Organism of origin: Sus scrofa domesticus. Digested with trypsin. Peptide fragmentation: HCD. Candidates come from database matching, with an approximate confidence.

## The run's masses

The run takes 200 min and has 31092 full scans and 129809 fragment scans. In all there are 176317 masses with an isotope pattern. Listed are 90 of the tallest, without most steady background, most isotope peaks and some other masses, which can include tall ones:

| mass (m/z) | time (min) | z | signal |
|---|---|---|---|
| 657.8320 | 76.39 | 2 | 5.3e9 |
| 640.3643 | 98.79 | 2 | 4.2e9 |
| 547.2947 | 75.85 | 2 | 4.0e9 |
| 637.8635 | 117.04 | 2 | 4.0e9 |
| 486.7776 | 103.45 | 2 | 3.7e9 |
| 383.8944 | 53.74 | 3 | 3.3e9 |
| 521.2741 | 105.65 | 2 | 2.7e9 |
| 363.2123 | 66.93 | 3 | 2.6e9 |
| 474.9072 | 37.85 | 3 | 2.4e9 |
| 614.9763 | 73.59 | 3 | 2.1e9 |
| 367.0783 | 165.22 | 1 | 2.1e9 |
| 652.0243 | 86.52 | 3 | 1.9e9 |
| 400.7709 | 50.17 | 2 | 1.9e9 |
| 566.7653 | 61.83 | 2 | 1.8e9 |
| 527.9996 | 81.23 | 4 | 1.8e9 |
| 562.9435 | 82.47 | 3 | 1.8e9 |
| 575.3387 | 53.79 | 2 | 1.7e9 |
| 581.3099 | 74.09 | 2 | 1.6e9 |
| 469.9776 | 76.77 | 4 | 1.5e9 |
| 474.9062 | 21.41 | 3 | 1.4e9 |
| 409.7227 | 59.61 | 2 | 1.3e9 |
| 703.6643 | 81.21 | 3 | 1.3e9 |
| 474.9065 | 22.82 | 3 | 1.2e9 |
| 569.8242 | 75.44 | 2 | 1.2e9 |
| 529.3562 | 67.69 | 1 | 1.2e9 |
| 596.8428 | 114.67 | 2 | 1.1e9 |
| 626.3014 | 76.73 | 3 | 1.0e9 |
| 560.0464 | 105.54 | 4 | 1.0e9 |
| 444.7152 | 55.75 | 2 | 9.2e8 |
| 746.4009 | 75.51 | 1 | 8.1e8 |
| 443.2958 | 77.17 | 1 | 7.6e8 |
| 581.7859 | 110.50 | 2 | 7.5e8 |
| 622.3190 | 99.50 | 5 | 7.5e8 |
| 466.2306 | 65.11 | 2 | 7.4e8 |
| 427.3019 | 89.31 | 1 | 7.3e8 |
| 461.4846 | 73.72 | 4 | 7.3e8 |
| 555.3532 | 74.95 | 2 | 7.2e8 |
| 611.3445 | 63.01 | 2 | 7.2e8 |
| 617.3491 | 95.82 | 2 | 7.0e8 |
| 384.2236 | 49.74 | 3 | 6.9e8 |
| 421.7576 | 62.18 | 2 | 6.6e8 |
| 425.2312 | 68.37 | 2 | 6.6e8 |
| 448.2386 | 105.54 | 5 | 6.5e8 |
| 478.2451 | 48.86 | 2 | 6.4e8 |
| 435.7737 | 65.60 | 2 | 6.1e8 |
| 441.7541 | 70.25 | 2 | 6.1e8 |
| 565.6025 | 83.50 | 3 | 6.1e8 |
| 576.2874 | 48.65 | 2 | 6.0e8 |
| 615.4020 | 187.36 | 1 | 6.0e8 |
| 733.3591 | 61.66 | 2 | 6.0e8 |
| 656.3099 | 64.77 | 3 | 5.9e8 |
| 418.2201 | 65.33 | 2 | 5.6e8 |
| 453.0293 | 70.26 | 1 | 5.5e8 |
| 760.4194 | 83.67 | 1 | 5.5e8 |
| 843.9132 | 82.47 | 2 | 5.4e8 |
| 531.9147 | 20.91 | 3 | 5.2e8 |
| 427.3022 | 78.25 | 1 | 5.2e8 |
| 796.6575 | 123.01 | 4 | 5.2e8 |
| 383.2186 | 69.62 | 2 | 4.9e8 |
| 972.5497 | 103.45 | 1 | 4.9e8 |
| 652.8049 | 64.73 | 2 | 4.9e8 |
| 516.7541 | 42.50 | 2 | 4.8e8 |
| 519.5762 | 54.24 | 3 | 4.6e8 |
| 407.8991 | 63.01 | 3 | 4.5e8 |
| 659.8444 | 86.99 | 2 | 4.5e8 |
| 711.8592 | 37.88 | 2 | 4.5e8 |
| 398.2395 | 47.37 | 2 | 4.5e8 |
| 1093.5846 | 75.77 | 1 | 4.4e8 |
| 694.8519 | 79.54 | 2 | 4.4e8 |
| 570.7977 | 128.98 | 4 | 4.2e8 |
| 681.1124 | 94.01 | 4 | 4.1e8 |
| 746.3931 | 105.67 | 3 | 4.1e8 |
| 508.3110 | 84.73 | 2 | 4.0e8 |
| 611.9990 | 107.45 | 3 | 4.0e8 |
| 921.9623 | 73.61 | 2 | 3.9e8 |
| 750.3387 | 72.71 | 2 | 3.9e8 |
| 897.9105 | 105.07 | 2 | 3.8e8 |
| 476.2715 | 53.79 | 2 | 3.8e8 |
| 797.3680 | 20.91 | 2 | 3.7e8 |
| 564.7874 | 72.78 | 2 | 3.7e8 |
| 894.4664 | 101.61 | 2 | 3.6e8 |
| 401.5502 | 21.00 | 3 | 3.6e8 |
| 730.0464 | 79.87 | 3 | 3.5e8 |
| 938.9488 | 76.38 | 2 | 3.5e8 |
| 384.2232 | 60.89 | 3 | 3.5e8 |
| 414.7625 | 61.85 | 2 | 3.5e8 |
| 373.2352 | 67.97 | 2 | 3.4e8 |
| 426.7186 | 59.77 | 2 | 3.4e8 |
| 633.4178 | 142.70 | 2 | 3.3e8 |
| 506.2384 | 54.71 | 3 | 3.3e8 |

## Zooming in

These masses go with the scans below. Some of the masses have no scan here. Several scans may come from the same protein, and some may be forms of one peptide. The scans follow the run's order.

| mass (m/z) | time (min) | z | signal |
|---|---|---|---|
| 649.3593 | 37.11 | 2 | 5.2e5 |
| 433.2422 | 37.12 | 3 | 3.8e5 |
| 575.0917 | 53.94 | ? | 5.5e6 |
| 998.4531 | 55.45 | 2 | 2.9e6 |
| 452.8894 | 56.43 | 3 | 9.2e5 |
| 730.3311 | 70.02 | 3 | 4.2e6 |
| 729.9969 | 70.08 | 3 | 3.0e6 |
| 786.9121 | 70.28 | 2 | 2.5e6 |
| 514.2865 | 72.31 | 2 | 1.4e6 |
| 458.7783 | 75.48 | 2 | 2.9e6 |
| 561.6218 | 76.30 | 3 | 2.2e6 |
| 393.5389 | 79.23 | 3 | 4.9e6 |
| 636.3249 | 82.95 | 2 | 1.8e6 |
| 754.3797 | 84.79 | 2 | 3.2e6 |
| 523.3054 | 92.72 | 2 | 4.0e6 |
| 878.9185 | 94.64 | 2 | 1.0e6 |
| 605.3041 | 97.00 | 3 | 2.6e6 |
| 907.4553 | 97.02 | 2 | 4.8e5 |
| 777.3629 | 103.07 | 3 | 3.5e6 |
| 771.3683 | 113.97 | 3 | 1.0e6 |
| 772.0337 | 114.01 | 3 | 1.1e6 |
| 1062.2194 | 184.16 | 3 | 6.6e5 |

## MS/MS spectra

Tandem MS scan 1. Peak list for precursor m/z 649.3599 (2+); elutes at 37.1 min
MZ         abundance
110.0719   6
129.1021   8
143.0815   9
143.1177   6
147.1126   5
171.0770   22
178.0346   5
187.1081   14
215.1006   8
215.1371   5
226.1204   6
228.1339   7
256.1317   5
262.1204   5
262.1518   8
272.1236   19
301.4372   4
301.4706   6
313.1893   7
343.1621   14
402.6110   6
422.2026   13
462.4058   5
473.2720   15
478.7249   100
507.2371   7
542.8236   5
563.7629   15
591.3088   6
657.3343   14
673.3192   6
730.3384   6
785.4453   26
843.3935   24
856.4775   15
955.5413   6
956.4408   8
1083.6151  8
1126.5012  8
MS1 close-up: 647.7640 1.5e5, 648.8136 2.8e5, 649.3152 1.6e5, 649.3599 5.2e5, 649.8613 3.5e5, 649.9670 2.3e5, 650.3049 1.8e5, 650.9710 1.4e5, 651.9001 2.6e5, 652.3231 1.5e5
Proposed peptide: DVGAVAPSKPASAK (confidence 99%)
Ion assignments: 129.1021 [y_1-H2O], 147.1126 [y_1], 187.1081 [a_2], 215.1006 [b_2], 228.1339 [internal-VGA], 272.1236 [b_3], 313.1893 [internal-PSK], 343.1621 [b_4], 473.2720 [y_5], 785.4453 [y_8], 856.4775 [y_9], 955.5413 [y_10], 1083.6151 [y_12]

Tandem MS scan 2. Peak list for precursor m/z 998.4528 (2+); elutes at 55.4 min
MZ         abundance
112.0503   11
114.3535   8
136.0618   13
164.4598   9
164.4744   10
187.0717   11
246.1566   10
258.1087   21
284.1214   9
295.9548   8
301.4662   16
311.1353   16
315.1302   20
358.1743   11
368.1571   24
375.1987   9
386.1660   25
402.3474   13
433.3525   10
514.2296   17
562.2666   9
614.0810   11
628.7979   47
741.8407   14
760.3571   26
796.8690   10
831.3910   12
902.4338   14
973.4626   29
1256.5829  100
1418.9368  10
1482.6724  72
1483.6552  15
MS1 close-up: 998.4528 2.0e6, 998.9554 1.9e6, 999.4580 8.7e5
Proposed peptide: GAAGEQPEPGEAAAGGAAEEAR (confidence 90%)
Ion assignments: 187.0717 [internal-GE], 246.1566 [y_2], 258.1087 [internal-EQ], 284.1214 [internal-EPG], 315.1302 [internal-GEQ], 358.1743 [y_3-NH3], 368.1571 [b_5-H2O], 375.1987 [y_3], 386.1660 [b_5], 514.2296 [b_6], 628.7979 [y_14^2+], 741.8407 [y_16^2+], 760.3571 [y_8], 796.8690 [y_17-H2O^2+], 831.3910 [y_9], 902.4338 [y_10], 973.4626 [y_11], 1256.5829 [y_14], 1482.6724 [y_16]

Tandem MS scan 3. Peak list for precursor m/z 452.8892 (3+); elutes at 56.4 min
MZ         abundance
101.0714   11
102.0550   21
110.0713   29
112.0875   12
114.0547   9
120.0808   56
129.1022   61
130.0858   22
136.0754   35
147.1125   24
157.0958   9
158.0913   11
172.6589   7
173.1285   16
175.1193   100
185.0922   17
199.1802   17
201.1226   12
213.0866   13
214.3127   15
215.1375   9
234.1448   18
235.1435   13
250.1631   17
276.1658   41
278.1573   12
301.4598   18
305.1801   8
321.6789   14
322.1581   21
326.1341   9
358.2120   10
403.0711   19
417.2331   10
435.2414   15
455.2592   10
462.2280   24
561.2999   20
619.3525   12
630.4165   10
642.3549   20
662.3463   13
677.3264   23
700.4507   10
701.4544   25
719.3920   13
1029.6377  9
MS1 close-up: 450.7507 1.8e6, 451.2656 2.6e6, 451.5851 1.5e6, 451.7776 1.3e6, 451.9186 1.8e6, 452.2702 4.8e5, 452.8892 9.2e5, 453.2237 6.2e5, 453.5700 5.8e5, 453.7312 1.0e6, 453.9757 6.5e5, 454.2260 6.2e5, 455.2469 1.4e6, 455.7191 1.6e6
Proposed peptide: none found

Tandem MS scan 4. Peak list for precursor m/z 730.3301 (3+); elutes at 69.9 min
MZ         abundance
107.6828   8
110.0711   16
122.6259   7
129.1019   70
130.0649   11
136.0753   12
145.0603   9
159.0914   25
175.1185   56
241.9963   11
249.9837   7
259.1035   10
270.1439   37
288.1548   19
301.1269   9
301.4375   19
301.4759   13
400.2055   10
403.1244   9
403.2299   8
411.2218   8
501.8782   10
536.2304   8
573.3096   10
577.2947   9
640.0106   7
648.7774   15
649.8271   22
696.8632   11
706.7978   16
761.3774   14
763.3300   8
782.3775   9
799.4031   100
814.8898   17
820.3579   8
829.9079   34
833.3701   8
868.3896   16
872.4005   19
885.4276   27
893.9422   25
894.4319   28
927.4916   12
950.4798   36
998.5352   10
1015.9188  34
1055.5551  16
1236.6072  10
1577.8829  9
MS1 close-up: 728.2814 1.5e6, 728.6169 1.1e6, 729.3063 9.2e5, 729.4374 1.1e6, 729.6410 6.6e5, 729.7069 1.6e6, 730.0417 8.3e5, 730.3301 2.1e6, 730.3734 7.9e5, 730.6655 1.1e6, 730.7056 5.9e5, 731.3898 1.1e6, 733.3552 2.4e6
Proposed peptide: SGNWDNTDGWGAKPEGAAAQR selected as M+1 (confidence 98%)
Ion assignments: 145.0603 [b_2], 159.0914 [imm(W)], 175.1185 [y_1], 259.1035 [b_3], 301.1269 [internal-GWG], 400.2055 [y_8^2+], 573.3096 [y_6], 649.8271 [y_13^2+], 782.3775 [y_8-NH3], 799.4031 [y_8], 814.8898 [y_16^2+], 872.4005 [y_17^2+], 927.4916 [y_9], 998.5352 [y_10], 1055.5551 [y_11]

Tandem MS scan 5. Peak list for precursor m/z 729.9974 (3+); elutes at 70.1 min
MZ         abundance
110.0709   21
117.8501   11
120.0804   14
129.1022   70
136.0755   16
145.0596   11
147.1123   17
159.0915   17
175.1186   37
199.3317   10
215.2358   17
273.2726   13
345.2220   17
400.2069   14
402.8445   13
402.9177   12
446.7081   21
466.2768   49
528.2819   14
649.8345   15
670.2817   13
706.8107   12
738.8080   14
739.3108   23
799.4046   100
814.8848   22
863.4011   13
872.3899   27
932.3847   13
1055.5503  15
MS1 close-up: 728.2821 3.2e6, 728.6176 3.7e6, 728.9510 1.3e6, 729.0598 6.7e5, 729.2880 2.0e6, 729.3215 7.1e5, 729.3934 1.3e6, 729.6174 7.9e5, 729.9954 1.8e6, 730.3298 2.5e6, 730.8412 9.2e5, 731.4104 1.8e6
Proposed peptide: SGNWDNTDGWGAKPEGAAAQR (confidence 90%)
Ion assignments: 145.0596 [b_2], 159.0915 [imm(W)], 175.1186 [y_1], 400.2069 [y_8^2+], 528.2819 [y_11^2+], 649.8345 [y_13^2+], 799.4046 [y_8], 814.8848 [y_16^2+], 863.4011 [y_17-H2O^2+], 872.3899 [y_17^2+], 1055.5503 [y_11]

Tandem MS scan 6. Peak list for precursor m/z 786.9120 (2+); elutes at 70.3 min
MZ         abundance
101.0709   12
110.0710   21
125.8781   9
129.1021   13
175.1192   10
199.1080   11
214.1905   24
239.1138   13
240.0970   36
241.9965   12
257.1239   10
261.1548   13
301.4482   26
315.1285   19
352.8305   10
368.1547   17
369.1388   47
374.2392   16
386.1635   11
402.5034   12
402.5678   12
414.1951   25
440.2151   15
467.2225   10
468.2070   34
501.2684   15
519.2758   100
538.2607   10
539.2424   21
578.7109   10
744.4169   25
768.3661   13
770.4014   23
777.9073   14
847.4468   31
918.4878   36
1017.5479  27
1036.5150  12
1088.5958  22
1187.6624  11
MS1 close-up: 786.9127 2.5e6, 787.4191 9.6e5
Proposed peptide: QQEVAVAGASLPTSSK (confidence 90%)
Ion assignments: 101.0709 [a_1], 129.1021 [y_1-H2O], 199.1080 [internal-PT], 239.1138 [b_2-H2O], 240.0970 [b_2-NH3], 257.1239 [b_2], 368.1547 [b_3-H2O], 369.1388 [b_3-NH3], 386.1635 [b_3], 467.2225 [b_4-H2O], 468.2070 [b_4-NH3], 501.2684 [y_5-H2O], 519.2758 [y_5], 538.2607 [b_5-H2O], 539.2424 [b_5-NH3], 777.9073 [p-H2O^2+], 847.4468 [y_9], 918.4878 [y_10], 1017.5479 [y_11], 1088.5958 [y_12], 1187.6624 [y_13]

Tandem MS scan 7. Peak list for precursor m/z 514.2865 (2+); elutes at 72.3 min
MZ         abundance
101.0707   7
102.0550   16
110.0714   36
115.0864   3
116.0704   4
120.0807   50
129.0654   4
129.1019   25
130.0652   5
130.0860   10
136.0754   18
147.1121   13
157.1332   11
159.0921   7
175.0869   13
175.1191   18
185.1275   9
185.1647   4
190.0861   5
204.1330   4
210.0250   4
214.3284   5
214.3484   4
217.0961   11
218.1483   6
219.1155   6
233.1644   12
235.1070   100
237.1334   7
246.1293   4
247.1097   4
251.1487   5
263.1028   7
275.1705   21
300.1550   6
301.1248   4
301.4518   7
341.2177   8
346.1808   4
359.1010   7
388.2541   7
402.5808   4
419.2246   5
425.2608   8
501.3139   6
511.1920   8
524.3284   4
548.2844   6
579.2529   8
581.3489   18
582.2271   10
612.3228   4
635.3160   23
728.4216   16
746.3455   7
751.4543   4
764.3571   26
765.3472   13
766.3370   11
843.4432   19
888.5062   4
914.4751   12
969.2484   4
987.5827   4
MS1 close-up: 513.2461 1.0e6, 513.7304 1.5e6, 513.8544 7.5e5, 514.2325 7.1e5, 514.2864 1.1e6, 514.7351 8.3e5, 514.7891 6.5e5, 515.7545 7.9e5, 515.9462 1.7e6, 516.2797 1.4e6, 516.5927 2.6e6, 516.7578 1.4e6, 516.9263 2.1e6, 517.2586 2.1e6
Proposed peptide: IADFGVLHR (confidence 99%)
Ion assignments: 110.0714 [imm(H)], 120.0807 [imm(F)], 157.1332 [a_2], 175.1191 [y_1], 185.1275 [b_2], 300.1550 [b_3], 425.2608 [y_3], 524.3284 [y_4], 581.3489 [y_5], 728.4216 [y_6], 843.4432 [y_7], 914.4751 [y_8]
Probably mixed in: DFESC[+57.0215]LGAK [z=2] - 147.1121 [y_1], 218.1483 [y_2], 263.1028 [b_2], 275.1705 [y_3], 388.2541 [y_4], 548.2844 [y_5], 635.3160 [y_6], 764.3571 [y_7]

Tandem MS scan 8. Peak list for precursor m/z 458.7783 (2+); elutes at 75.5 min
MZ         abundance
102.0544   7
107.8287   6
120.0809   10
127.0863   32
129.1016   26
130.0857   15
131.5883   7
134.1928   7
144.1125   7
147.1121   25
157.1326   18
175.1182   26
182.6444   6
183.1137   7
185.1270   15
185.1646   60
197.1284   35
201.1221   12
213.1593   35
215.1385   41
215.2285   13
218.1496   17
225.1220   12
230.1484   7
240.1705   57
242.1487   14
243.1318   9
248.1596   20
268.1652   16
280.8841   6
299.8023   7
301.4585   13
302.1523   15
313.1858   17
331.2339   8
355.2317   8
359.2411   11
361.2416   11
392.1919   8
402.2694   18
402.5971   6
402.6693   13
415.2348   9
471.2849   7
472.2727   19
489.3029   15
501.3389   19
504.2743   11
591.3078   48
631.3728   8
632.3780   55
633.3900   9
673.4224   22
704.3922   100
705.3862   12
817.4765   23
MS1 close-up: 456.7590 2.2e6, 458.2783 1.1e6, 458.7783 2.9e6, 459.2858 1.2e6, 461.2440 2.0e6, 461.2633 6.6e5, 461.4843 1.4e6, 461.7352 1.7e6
Proposed peptide: VLAGSSALAK (confidence 90%)
Ion assignments: 129.1016 [y_1-H2O], 130.0857 [y_1-NH3], 147.1121 [y_1], 185.1646 [a_2], 201.1221 [y_2-NH3], 213.1593 [b_2], 218.1496 [y_2], 242.1487 [internal-LAG], 331.2339 [y_3], 402.2694 [y_4], 472.2727 [y_5-NH3], 489.3029 [y_5], 704.3922 [y_8], 817.4765 [y_9]

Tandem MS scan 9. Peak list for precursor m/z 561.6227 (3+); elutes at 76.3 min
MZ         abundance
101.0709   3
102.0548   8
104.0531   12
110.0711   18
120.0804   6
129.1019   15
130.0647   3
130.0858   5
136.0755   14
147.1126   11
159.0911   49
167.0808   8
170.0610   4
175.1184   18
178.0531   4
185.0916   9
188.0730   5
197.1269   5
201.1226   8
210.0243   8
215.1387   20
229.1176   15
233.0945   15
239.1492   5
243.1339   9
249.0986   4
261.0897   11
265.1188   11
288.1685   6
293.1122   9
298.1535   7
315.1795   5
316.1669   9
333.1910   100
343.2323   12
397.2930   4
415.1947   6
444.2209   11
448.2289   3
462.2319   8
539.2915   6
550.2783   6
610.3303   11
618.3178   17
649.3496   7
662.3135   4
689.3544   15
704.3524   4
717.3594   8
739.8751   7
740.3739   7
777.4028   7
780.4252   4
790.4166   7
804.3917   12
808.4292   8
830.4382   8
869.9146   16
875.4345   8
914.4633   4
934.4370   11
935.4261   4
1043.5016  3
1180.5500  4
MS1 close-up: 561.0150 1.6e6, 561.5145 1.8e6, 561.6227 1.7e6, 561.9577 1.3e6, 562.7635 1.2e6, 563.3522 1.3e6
Proposed peptide: VRPGEAPTWASLQDR (confidence 90%)
Ion assignments: 101.0709 [imm(Q)], 102.0548 [imm(E)], 120.0804 [b_2-NH3^2+], 159.0911 [imm(W)], 175.1184 [y_1], 239.1492 [b_2-NH3], 539.2915 [b_5], 610.3303 [b_6], 618.3178 [y_5], 689.3544 [y_6], 790.4166 [b_8-H2O], 808.4292 [b_8], 875.4345 [y_7]

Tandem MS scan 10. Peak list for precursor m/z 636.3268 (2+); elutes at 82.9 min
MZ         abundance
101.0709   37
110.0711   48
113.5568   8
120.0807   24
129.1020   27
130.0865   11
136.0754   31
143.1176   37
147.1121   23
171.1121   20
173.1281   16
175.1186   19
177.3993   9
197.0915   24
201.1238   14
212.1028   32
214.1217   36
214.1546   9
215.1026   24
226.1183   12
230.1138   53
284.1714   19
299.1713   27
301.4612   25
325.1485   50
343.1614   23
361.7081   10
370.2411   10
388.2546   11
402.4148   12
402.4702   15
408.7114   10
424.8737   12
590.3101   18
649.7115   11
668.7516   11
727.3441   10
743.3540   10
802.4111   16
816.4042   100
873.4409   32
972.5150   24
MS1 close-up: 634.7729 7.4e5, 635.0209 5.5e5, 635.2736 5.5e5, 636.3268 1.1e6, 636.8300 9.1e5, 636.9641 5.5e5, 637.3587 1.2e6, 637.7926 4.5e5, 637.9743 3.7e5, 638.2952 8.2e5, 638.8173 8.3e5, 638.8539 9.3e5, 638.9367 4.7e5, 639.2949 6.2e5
Proposed peptide: [+42.0106]-ATQIPESDQIK (confidence 99%)
Ion assignments: 101.0709 [imm(Q)], 129.1020 [y_1-H2O], 130.0865 [y_1-NH3], 147.1121 [y_1], 197.0915 [b_2-H2O], 215.1026 [b_2], 325.1485 [b_3-H2O], 343.1614 [b_3], 370.2411 [y_3-H2O], 388.2546 [y_3], 408.7114 [y_7^2+], 590.3101 [y_5], 816.4042 [y_7]

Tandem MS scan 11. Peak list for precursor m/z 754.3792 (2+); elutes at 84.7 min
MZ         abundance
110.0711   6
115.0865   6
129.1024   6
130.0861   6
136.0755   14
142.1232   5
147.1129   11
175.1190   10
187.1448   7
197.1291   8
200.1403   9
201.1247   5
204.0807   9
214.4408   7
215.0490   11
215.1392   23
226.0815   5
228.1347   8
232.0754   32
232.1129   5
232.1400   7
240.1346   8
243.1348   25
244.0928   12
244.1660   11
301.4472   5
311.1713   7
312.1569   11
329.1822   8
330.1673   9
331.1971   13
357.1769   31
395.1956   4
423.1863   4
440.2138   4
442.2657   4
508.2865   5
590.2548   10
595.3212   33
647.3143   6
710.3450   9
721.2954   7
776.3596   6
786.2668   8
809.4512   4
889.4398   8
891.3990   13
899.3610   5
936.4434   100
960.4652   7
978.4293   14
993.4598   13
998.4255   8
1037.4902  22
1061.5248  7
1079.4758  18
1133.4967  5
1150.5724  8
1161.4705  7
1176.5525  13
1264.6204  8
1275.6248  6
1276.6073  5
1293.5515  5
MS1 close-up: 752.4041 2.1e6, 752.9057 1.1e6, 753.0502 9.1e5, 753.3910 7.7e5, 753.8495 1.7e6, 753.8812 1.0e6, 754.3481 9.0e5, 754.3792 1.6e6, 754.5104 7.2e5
Proposed peptide: IENLTPEDSGLYR selected as M+1 (confidence 99%)
Ion assignments: 136.0755 [imm(Y)], 175.1190 [y_1], 200.1403 [internal-NL-CO], 215.1392 [a_2], 226.0815 [internal-EN-H2O], 228.1347 [internal-NL], 243.1348 [b_2], 244.0928 [internal-EN], 329.1822 [a_3], 357.1769 [b_3], 508.2865 [y_4], 595.3212 [y_5], 710.3450 [y_6], 936.4434 [y_8], 1037.4902 [y_9], 1150.5724 [y_10], 1264.6204 [y_11]

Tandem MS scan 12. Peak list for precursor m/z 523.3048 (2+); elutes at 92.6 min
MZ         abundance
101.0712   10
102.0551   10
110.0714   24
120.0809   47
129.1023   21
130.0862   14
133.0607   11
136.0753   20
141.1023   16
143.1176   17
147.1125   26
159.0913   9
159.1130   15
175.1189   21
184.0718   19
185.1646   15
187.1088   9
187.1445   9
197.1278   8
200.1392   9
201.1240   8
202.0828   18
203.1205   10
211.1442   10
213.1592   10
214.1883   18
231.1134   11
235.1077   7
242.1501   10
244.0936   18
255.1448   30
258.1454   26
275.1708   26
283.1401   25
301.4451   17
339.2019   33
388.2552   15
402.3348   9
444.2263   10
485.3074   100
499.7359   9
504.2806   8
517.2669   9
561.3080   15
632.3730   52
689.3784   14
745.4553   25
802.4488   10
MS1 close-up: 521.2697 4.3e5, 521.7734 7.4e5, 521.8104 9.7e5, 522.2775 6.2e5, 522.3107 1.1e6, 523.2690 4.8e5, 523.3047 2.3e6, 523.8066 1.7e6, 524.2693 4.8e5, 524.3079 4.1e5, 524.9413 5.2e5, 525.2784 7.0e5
Proposed peptide: GGSVLFPLQK (confidence 99%)
Ion assignments: 101.0712 [imm(Q)], 120.0809 [imm(F)], 129.1023 [y_1-H2O], 130.0862 [y_1-NH3], 147.1125 [y_1], 159.1130 [internal-SV-CO], 184.0718 [b_3-H2O], 185.1646 [internal-VL-CO], 187.1088 [internal-SV], 202.0828 [b_3], 211.1442 [internal-PL], 213.1592 [internal-VL], 242.1501 [internal-LQ], 258.1454 [y_2-NH3], 275.1708 [y_2], 283.1401 [b_4-H2O], 339.2019 [internal-PLQ], 388.2552 [y_3], 485.3074 [y_4], 561.3080 [b_6], 632.3730 [y_5], 745.4553 [y_6]

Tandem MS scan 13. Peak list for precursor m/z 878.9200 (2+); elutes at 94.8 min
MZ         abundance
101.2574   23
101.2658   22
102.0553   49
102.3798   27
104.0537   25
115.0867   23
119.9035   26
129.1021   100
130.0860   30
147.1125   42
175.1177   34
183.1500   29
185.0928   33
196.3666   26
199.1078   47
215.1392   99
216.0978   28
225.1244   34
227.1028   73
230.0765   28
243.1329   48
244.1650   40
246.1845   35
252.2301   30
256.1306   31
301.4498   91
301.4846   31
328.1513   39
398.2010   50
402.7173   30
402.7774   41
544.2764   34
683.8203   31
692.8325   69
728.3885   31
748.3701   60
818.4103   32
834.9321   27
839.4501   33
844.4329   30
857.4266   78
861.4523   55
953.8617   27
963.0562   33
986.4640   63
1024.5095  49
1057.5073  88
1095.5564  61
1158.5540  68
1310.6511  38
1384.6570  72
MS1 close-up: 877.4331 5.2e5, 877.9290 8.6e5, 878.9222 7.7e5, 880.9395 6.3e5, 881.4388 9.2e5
Proposed peptide: ELEPETAEEALENGPK selected as M+1 (confidence 99%)
Ion assignments: 102.0553 [a_1], 129.1021 [y_1-H2O], 130.0860 [y_1-NH3], 147.1125 [y_1], 199.1078 [internal-EP-CO], 215.1392 [a_2], 225.1244 [b_2-H2O], 227.1028 [internal-EP], 243.1329 [b_2], 244.1650 [y_2], 328.1513 [internal-PET], 398.2010 [y_4-NH3], 544.2764 [y_5], 683.8203 [y_13-H2O^2+], 692.8325 [y_13^2+], 728.3885 [y_7], 857.4266 [y_8], 986.4640 [y_9], 1057.5073 [y_10], 1158.5540 [y_11], 1384.6570 [y_13]

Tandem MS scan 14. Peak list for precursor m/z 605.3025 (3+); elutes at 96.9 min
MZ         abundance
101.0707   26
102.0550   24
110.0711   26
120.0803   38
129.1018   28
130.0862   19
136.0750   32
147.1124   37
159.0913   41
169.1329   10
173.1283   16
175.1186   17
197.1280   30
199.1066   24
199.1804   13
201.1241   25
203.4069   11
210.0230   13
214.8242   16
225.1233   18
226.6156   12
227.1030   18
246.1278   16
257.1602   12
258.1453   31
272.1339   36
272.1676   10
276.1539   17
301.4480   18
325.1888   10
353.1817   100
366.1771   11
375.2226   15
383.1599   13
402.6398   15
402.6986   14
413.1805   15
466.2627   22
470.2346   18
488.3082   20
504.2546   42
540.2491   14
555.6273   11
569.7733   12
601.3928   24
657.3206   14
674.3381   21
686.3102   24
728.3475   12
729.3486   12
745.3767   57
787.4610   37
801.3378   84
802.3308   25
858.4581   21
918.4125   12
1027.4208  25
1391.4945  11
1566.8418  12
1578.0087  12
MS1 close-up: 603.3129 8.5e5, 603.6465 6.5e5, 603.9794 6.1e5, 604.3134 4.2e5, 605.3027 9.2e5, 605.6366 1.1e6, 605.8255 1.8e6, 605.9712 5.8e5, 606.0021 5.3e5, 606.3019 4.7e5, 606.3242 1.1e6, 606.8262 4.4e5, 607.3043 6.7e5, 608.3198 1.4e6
Proposed peptide: RDPTSEDPEWILVEK (confidence 99%)
Ion assignments: 102.0550 [imm(E)], 129.1018 [y_1-H2O], 130.0862 [y_1-NH3], 147.1124 [y_1], 159.0913 [imm(W)], 226.6156 [b_4-H2O^2+], 258.1453 [y_2-H2O], 272.1339 [b_2], 276.1539 [y_2], 375.2226 [y_3], 413.1805 [internal-PEW], 470.2346 [b_4], 488.3082 [y_4], 540.2491 [b_5-NH3], 601.3928 [y_5], 686.3102 [b_6], 787.4610 [y_6], 801.3378 [b_7], 1027.4208 [b_9]

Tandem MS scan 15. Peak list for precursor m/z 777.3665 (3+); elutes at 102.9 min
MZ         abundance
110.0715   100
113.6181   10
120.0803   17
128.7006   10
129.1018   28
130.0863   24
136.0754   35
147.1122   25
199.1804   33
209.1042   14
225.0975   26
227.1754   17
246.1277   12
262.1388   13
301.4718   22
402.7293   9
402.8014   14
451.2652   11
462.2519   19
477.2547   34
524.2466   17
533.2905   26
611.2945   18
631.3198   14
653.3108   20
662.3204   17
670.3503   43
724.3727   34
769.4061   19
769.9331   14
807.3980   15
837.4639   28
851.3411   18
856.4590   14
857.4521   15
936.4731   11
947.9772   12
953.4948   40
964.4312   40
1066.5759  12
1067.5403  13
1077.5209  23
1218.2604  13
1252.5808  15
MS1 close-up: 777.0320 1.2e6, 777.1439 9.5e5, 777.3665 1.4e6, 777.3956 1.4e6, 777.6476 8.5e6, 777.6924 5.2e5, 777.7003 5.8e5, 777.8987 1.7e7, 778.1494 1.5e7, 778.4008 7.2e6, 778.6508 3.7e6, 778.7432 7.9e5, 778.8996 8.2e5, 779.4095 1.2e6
Proposed peptide: TDYDREALLGGQEEVDEYVK selected as M+1 (confidence 90%)
Ion assignments: 129.1018 [y_1-H2O], 130.0863 [y_1-NH3], 136.0754 [imm(Y)], 147.1122 [y_1], 653.3108 [y_5], 851.3411 [b_7], 964.4312 [b_8], 1077.5209 [b_9], 1252.5808 [y_11]

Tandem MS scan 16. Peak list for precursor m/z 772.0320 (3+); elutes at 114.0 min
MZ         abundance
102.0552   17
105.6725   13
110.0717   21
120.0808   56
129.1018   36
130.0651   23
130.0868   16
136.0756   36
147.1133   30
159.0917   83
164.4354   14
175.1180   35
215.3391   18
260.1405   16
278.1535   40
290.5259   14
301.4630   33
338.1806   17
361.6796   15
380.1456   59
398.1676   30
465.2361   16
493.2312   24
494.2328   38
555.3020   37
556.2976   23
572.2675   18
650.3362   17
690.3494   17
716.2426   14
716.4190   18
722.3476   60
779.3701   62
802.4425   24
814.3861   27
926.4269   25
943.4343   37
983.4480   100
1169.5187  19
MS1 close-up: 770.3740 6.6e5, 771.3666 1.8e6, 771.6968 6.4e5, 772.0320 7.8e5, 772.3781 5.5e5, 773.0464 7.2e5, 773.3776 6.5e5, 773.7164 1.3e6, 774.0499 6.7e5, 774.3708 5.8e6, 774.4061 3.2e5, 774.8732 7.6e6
Proposed peptide: KQDAELEEVTWGFGPASEYR selected as M+2 (confidence 99%)
Ion assignments: 102.0552 [imm(E)], 120.0808 [b_2-H2O^2+], 136.0756 [imm(Y)], 159.0917 [imm(W)], 175.1180 [y_1], 338.1806 [y_2], 361.6796 [y_6^2+], 380.1456 [internal-SEY], 572.2675 [b_5], 722.3476 [y_6], 779.3701 [y_7], 814.3861 [b_7], 926.4269 [y_8], 943.4343 [b_8], 983.4480 [y_9], 1169.5187 [y_10]

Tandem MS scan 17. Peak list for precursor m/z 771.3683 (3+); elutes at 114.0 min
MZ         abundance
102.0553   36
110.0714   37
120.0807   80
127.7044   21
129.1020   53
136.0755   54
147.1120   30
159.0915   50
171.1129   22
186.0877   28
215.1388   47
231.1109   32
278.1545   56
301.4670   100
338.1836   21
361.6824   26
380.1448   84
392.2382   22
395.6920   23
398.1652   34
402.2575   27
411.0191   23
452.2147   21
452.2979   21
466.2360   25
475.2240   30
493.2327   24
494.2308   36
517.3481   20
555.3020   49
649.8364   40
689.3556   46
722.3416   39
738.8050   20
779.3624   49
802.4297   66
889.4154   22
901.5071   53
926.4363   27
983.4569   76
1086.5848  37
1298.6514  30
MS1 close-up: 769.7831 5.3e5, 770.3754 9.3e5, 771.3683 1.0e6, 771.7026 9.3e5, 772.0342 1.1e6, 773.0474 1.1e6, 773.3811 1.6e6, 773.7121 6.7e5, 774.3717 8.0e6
Proposed peptide: KQDAELEEVTWGFGPASEYR (confidence 90%)
Ion assignments: 102.0553 [imm(E)], 120.0807 [b_2-H2O^2+], 136.0755 [imm(Y)], 159.0915 [imm(W)], 338.1836 [y_2], 361.6824 [y_6^2+], 380.1448 [internal-SEY], 722.3416 [y_6], 779.3624 [y_7], 926.4363 [y_8], 983.4569 [y_9]

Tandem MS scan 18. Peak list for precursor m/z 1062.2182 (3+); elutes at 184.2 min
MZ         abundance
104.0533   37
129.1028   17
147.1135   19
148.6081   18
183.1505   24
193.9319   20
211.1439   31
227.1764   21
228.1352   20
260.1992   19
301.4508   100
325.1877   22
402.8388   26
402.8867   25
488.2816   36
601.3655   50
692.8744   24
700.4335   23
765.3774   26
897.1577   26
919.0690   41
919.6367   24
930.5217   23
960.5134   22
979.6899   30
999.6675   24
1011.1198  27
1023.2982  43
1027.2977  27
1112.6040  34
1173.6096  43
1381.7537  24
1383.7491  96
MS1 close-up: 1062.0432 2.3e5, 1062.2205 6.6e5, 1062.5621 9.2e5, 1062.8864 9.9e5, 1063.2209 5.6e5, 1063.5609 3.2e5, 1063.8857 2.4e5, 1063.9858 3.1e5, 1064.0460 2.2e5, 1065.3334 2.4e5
Proposed peptide: TSLLDNMIGVGDMVLLEPLNEETVINNLK (confidence 90%)
Ion assignments: 104.0533 [imm(M)], 129.1028 [y_1-H2O], 147.1135 [y_1], 260.1992 [y_2], 325.1877 [internal-PLN], 488.2816 [y_4], 601.3655 [y_5], 700.4335 [y_6], 930.5217 [y_8], 1173.6096 [y_10], 1383.7491 [y_12]

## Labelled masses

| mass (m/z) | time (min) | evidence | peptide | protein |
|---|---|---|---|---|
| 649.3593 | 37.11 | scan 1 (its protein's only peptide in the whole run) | DVGAVAPSKPASAK | Nucleolar and coiled-body phosphoprotein 1 isoform 3 (A0A480HP04) (rests on one peptide) |
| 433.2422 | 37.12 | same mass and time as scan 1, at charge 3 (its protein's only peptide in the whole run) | DVGAVAPSKPASAK | Nucleolar and coiled-body phosphoprotein 1 isoform 3 (A0A480HP04) (rests on one peptide) |
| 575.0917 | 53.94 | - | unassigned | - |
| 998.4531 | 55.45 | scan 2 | GAAGEQPEPGEAAAGGAAEEAR | Golgi resident protein GCP60 (A0A8D1CQZ1) |
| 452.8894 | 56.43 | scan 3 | unassigned | - |
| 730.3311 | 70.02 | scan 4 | SGNWDNTDGWGAKPEGAAAQR selected as M+1 | Sorting nexin 9 (A0A8D1LQ44) |
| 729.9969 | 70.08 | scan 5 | SGNWDNTDGWGAKPEGAAAQR | Sorting nexin 9 (A0A8D1LQ44) |
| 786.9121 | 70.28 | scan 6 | QQEVAVAGASLPTSSK | Golgi resident protein GCP60 (A0A8D1CQZ1) |
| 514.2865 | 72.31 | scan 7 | IADFGVLHR | TARS1 |
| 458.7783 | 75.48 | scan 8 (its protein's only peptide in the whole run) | VLAGSSALAK | ANAPC15 (rests on one peptide) |
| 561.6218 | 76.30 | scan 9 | VRPGEAPTWASLQDR | Ig-like domain-containing protein (A0A8D1HCX0) |
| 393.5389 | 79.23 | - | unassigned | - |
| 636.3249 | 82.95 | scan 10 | [+42.0106]-ATQIPESDQIK | TIMM9 |
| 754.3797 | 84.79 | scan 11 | IENLTPEDSGLYR selected as M+1 | Ig-like domain-containing protein (A0A8D1HCX0) |
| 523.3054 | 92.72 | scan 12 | GGSVLFPLQK | Ig-like domain-containing protein (A0A8D1HCX0) |
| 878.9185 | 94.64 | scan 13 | ELEPETAEEALENGPK selected as M+1 | Golgi resident protein GCP60 (A0A8D1CQZ1) |
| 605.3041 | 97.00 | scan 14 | RDPTSEDPEWILVEK | a variant or close relative of RCN2 |
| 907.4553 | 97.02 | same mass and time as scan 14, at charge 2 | RDPTSEDPEWILVEK | a variant or close relative of RCN2 |
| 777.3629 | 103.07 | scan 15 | TDYDREALLGGQEEVDEYVK selected as M+1 | RCN2 |
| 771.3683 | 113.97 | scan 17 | KQDAELEEVTWGFGPASEYR | Ig-like domain-containing protein (A0A8D1HCX0) |
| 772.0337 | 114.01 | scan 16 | KQDAELEEVTWGFGPASEYR selected as M+2 | Ig-like domain-containing protein (A0A8D1HCX0) |
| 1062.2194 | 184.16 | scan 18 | TSLLDNMIGVGDMVLLEPLNEETVINNLK | MYO1B |

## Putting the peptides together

- Scans 2, 6 and 13: 3 peptides of Golgi resident protein GCP60 (A0A8D1CQZ1). These scans cover residues 52-73, 307-322 and 348-363 of its 528 residues.
- Scans 9, 11, 12, 16 and 17: 4 peptides of Ig-like domain-containing protein (A0A8D1HCX0). These scans cover residues 81-110, 115-129 and 144-156 of its 382 residues.
- Scans 14 and 15: 2 peptides of Reticulocalbin-2 (RCN2, A0A4X1TWE4) or of its close relatives.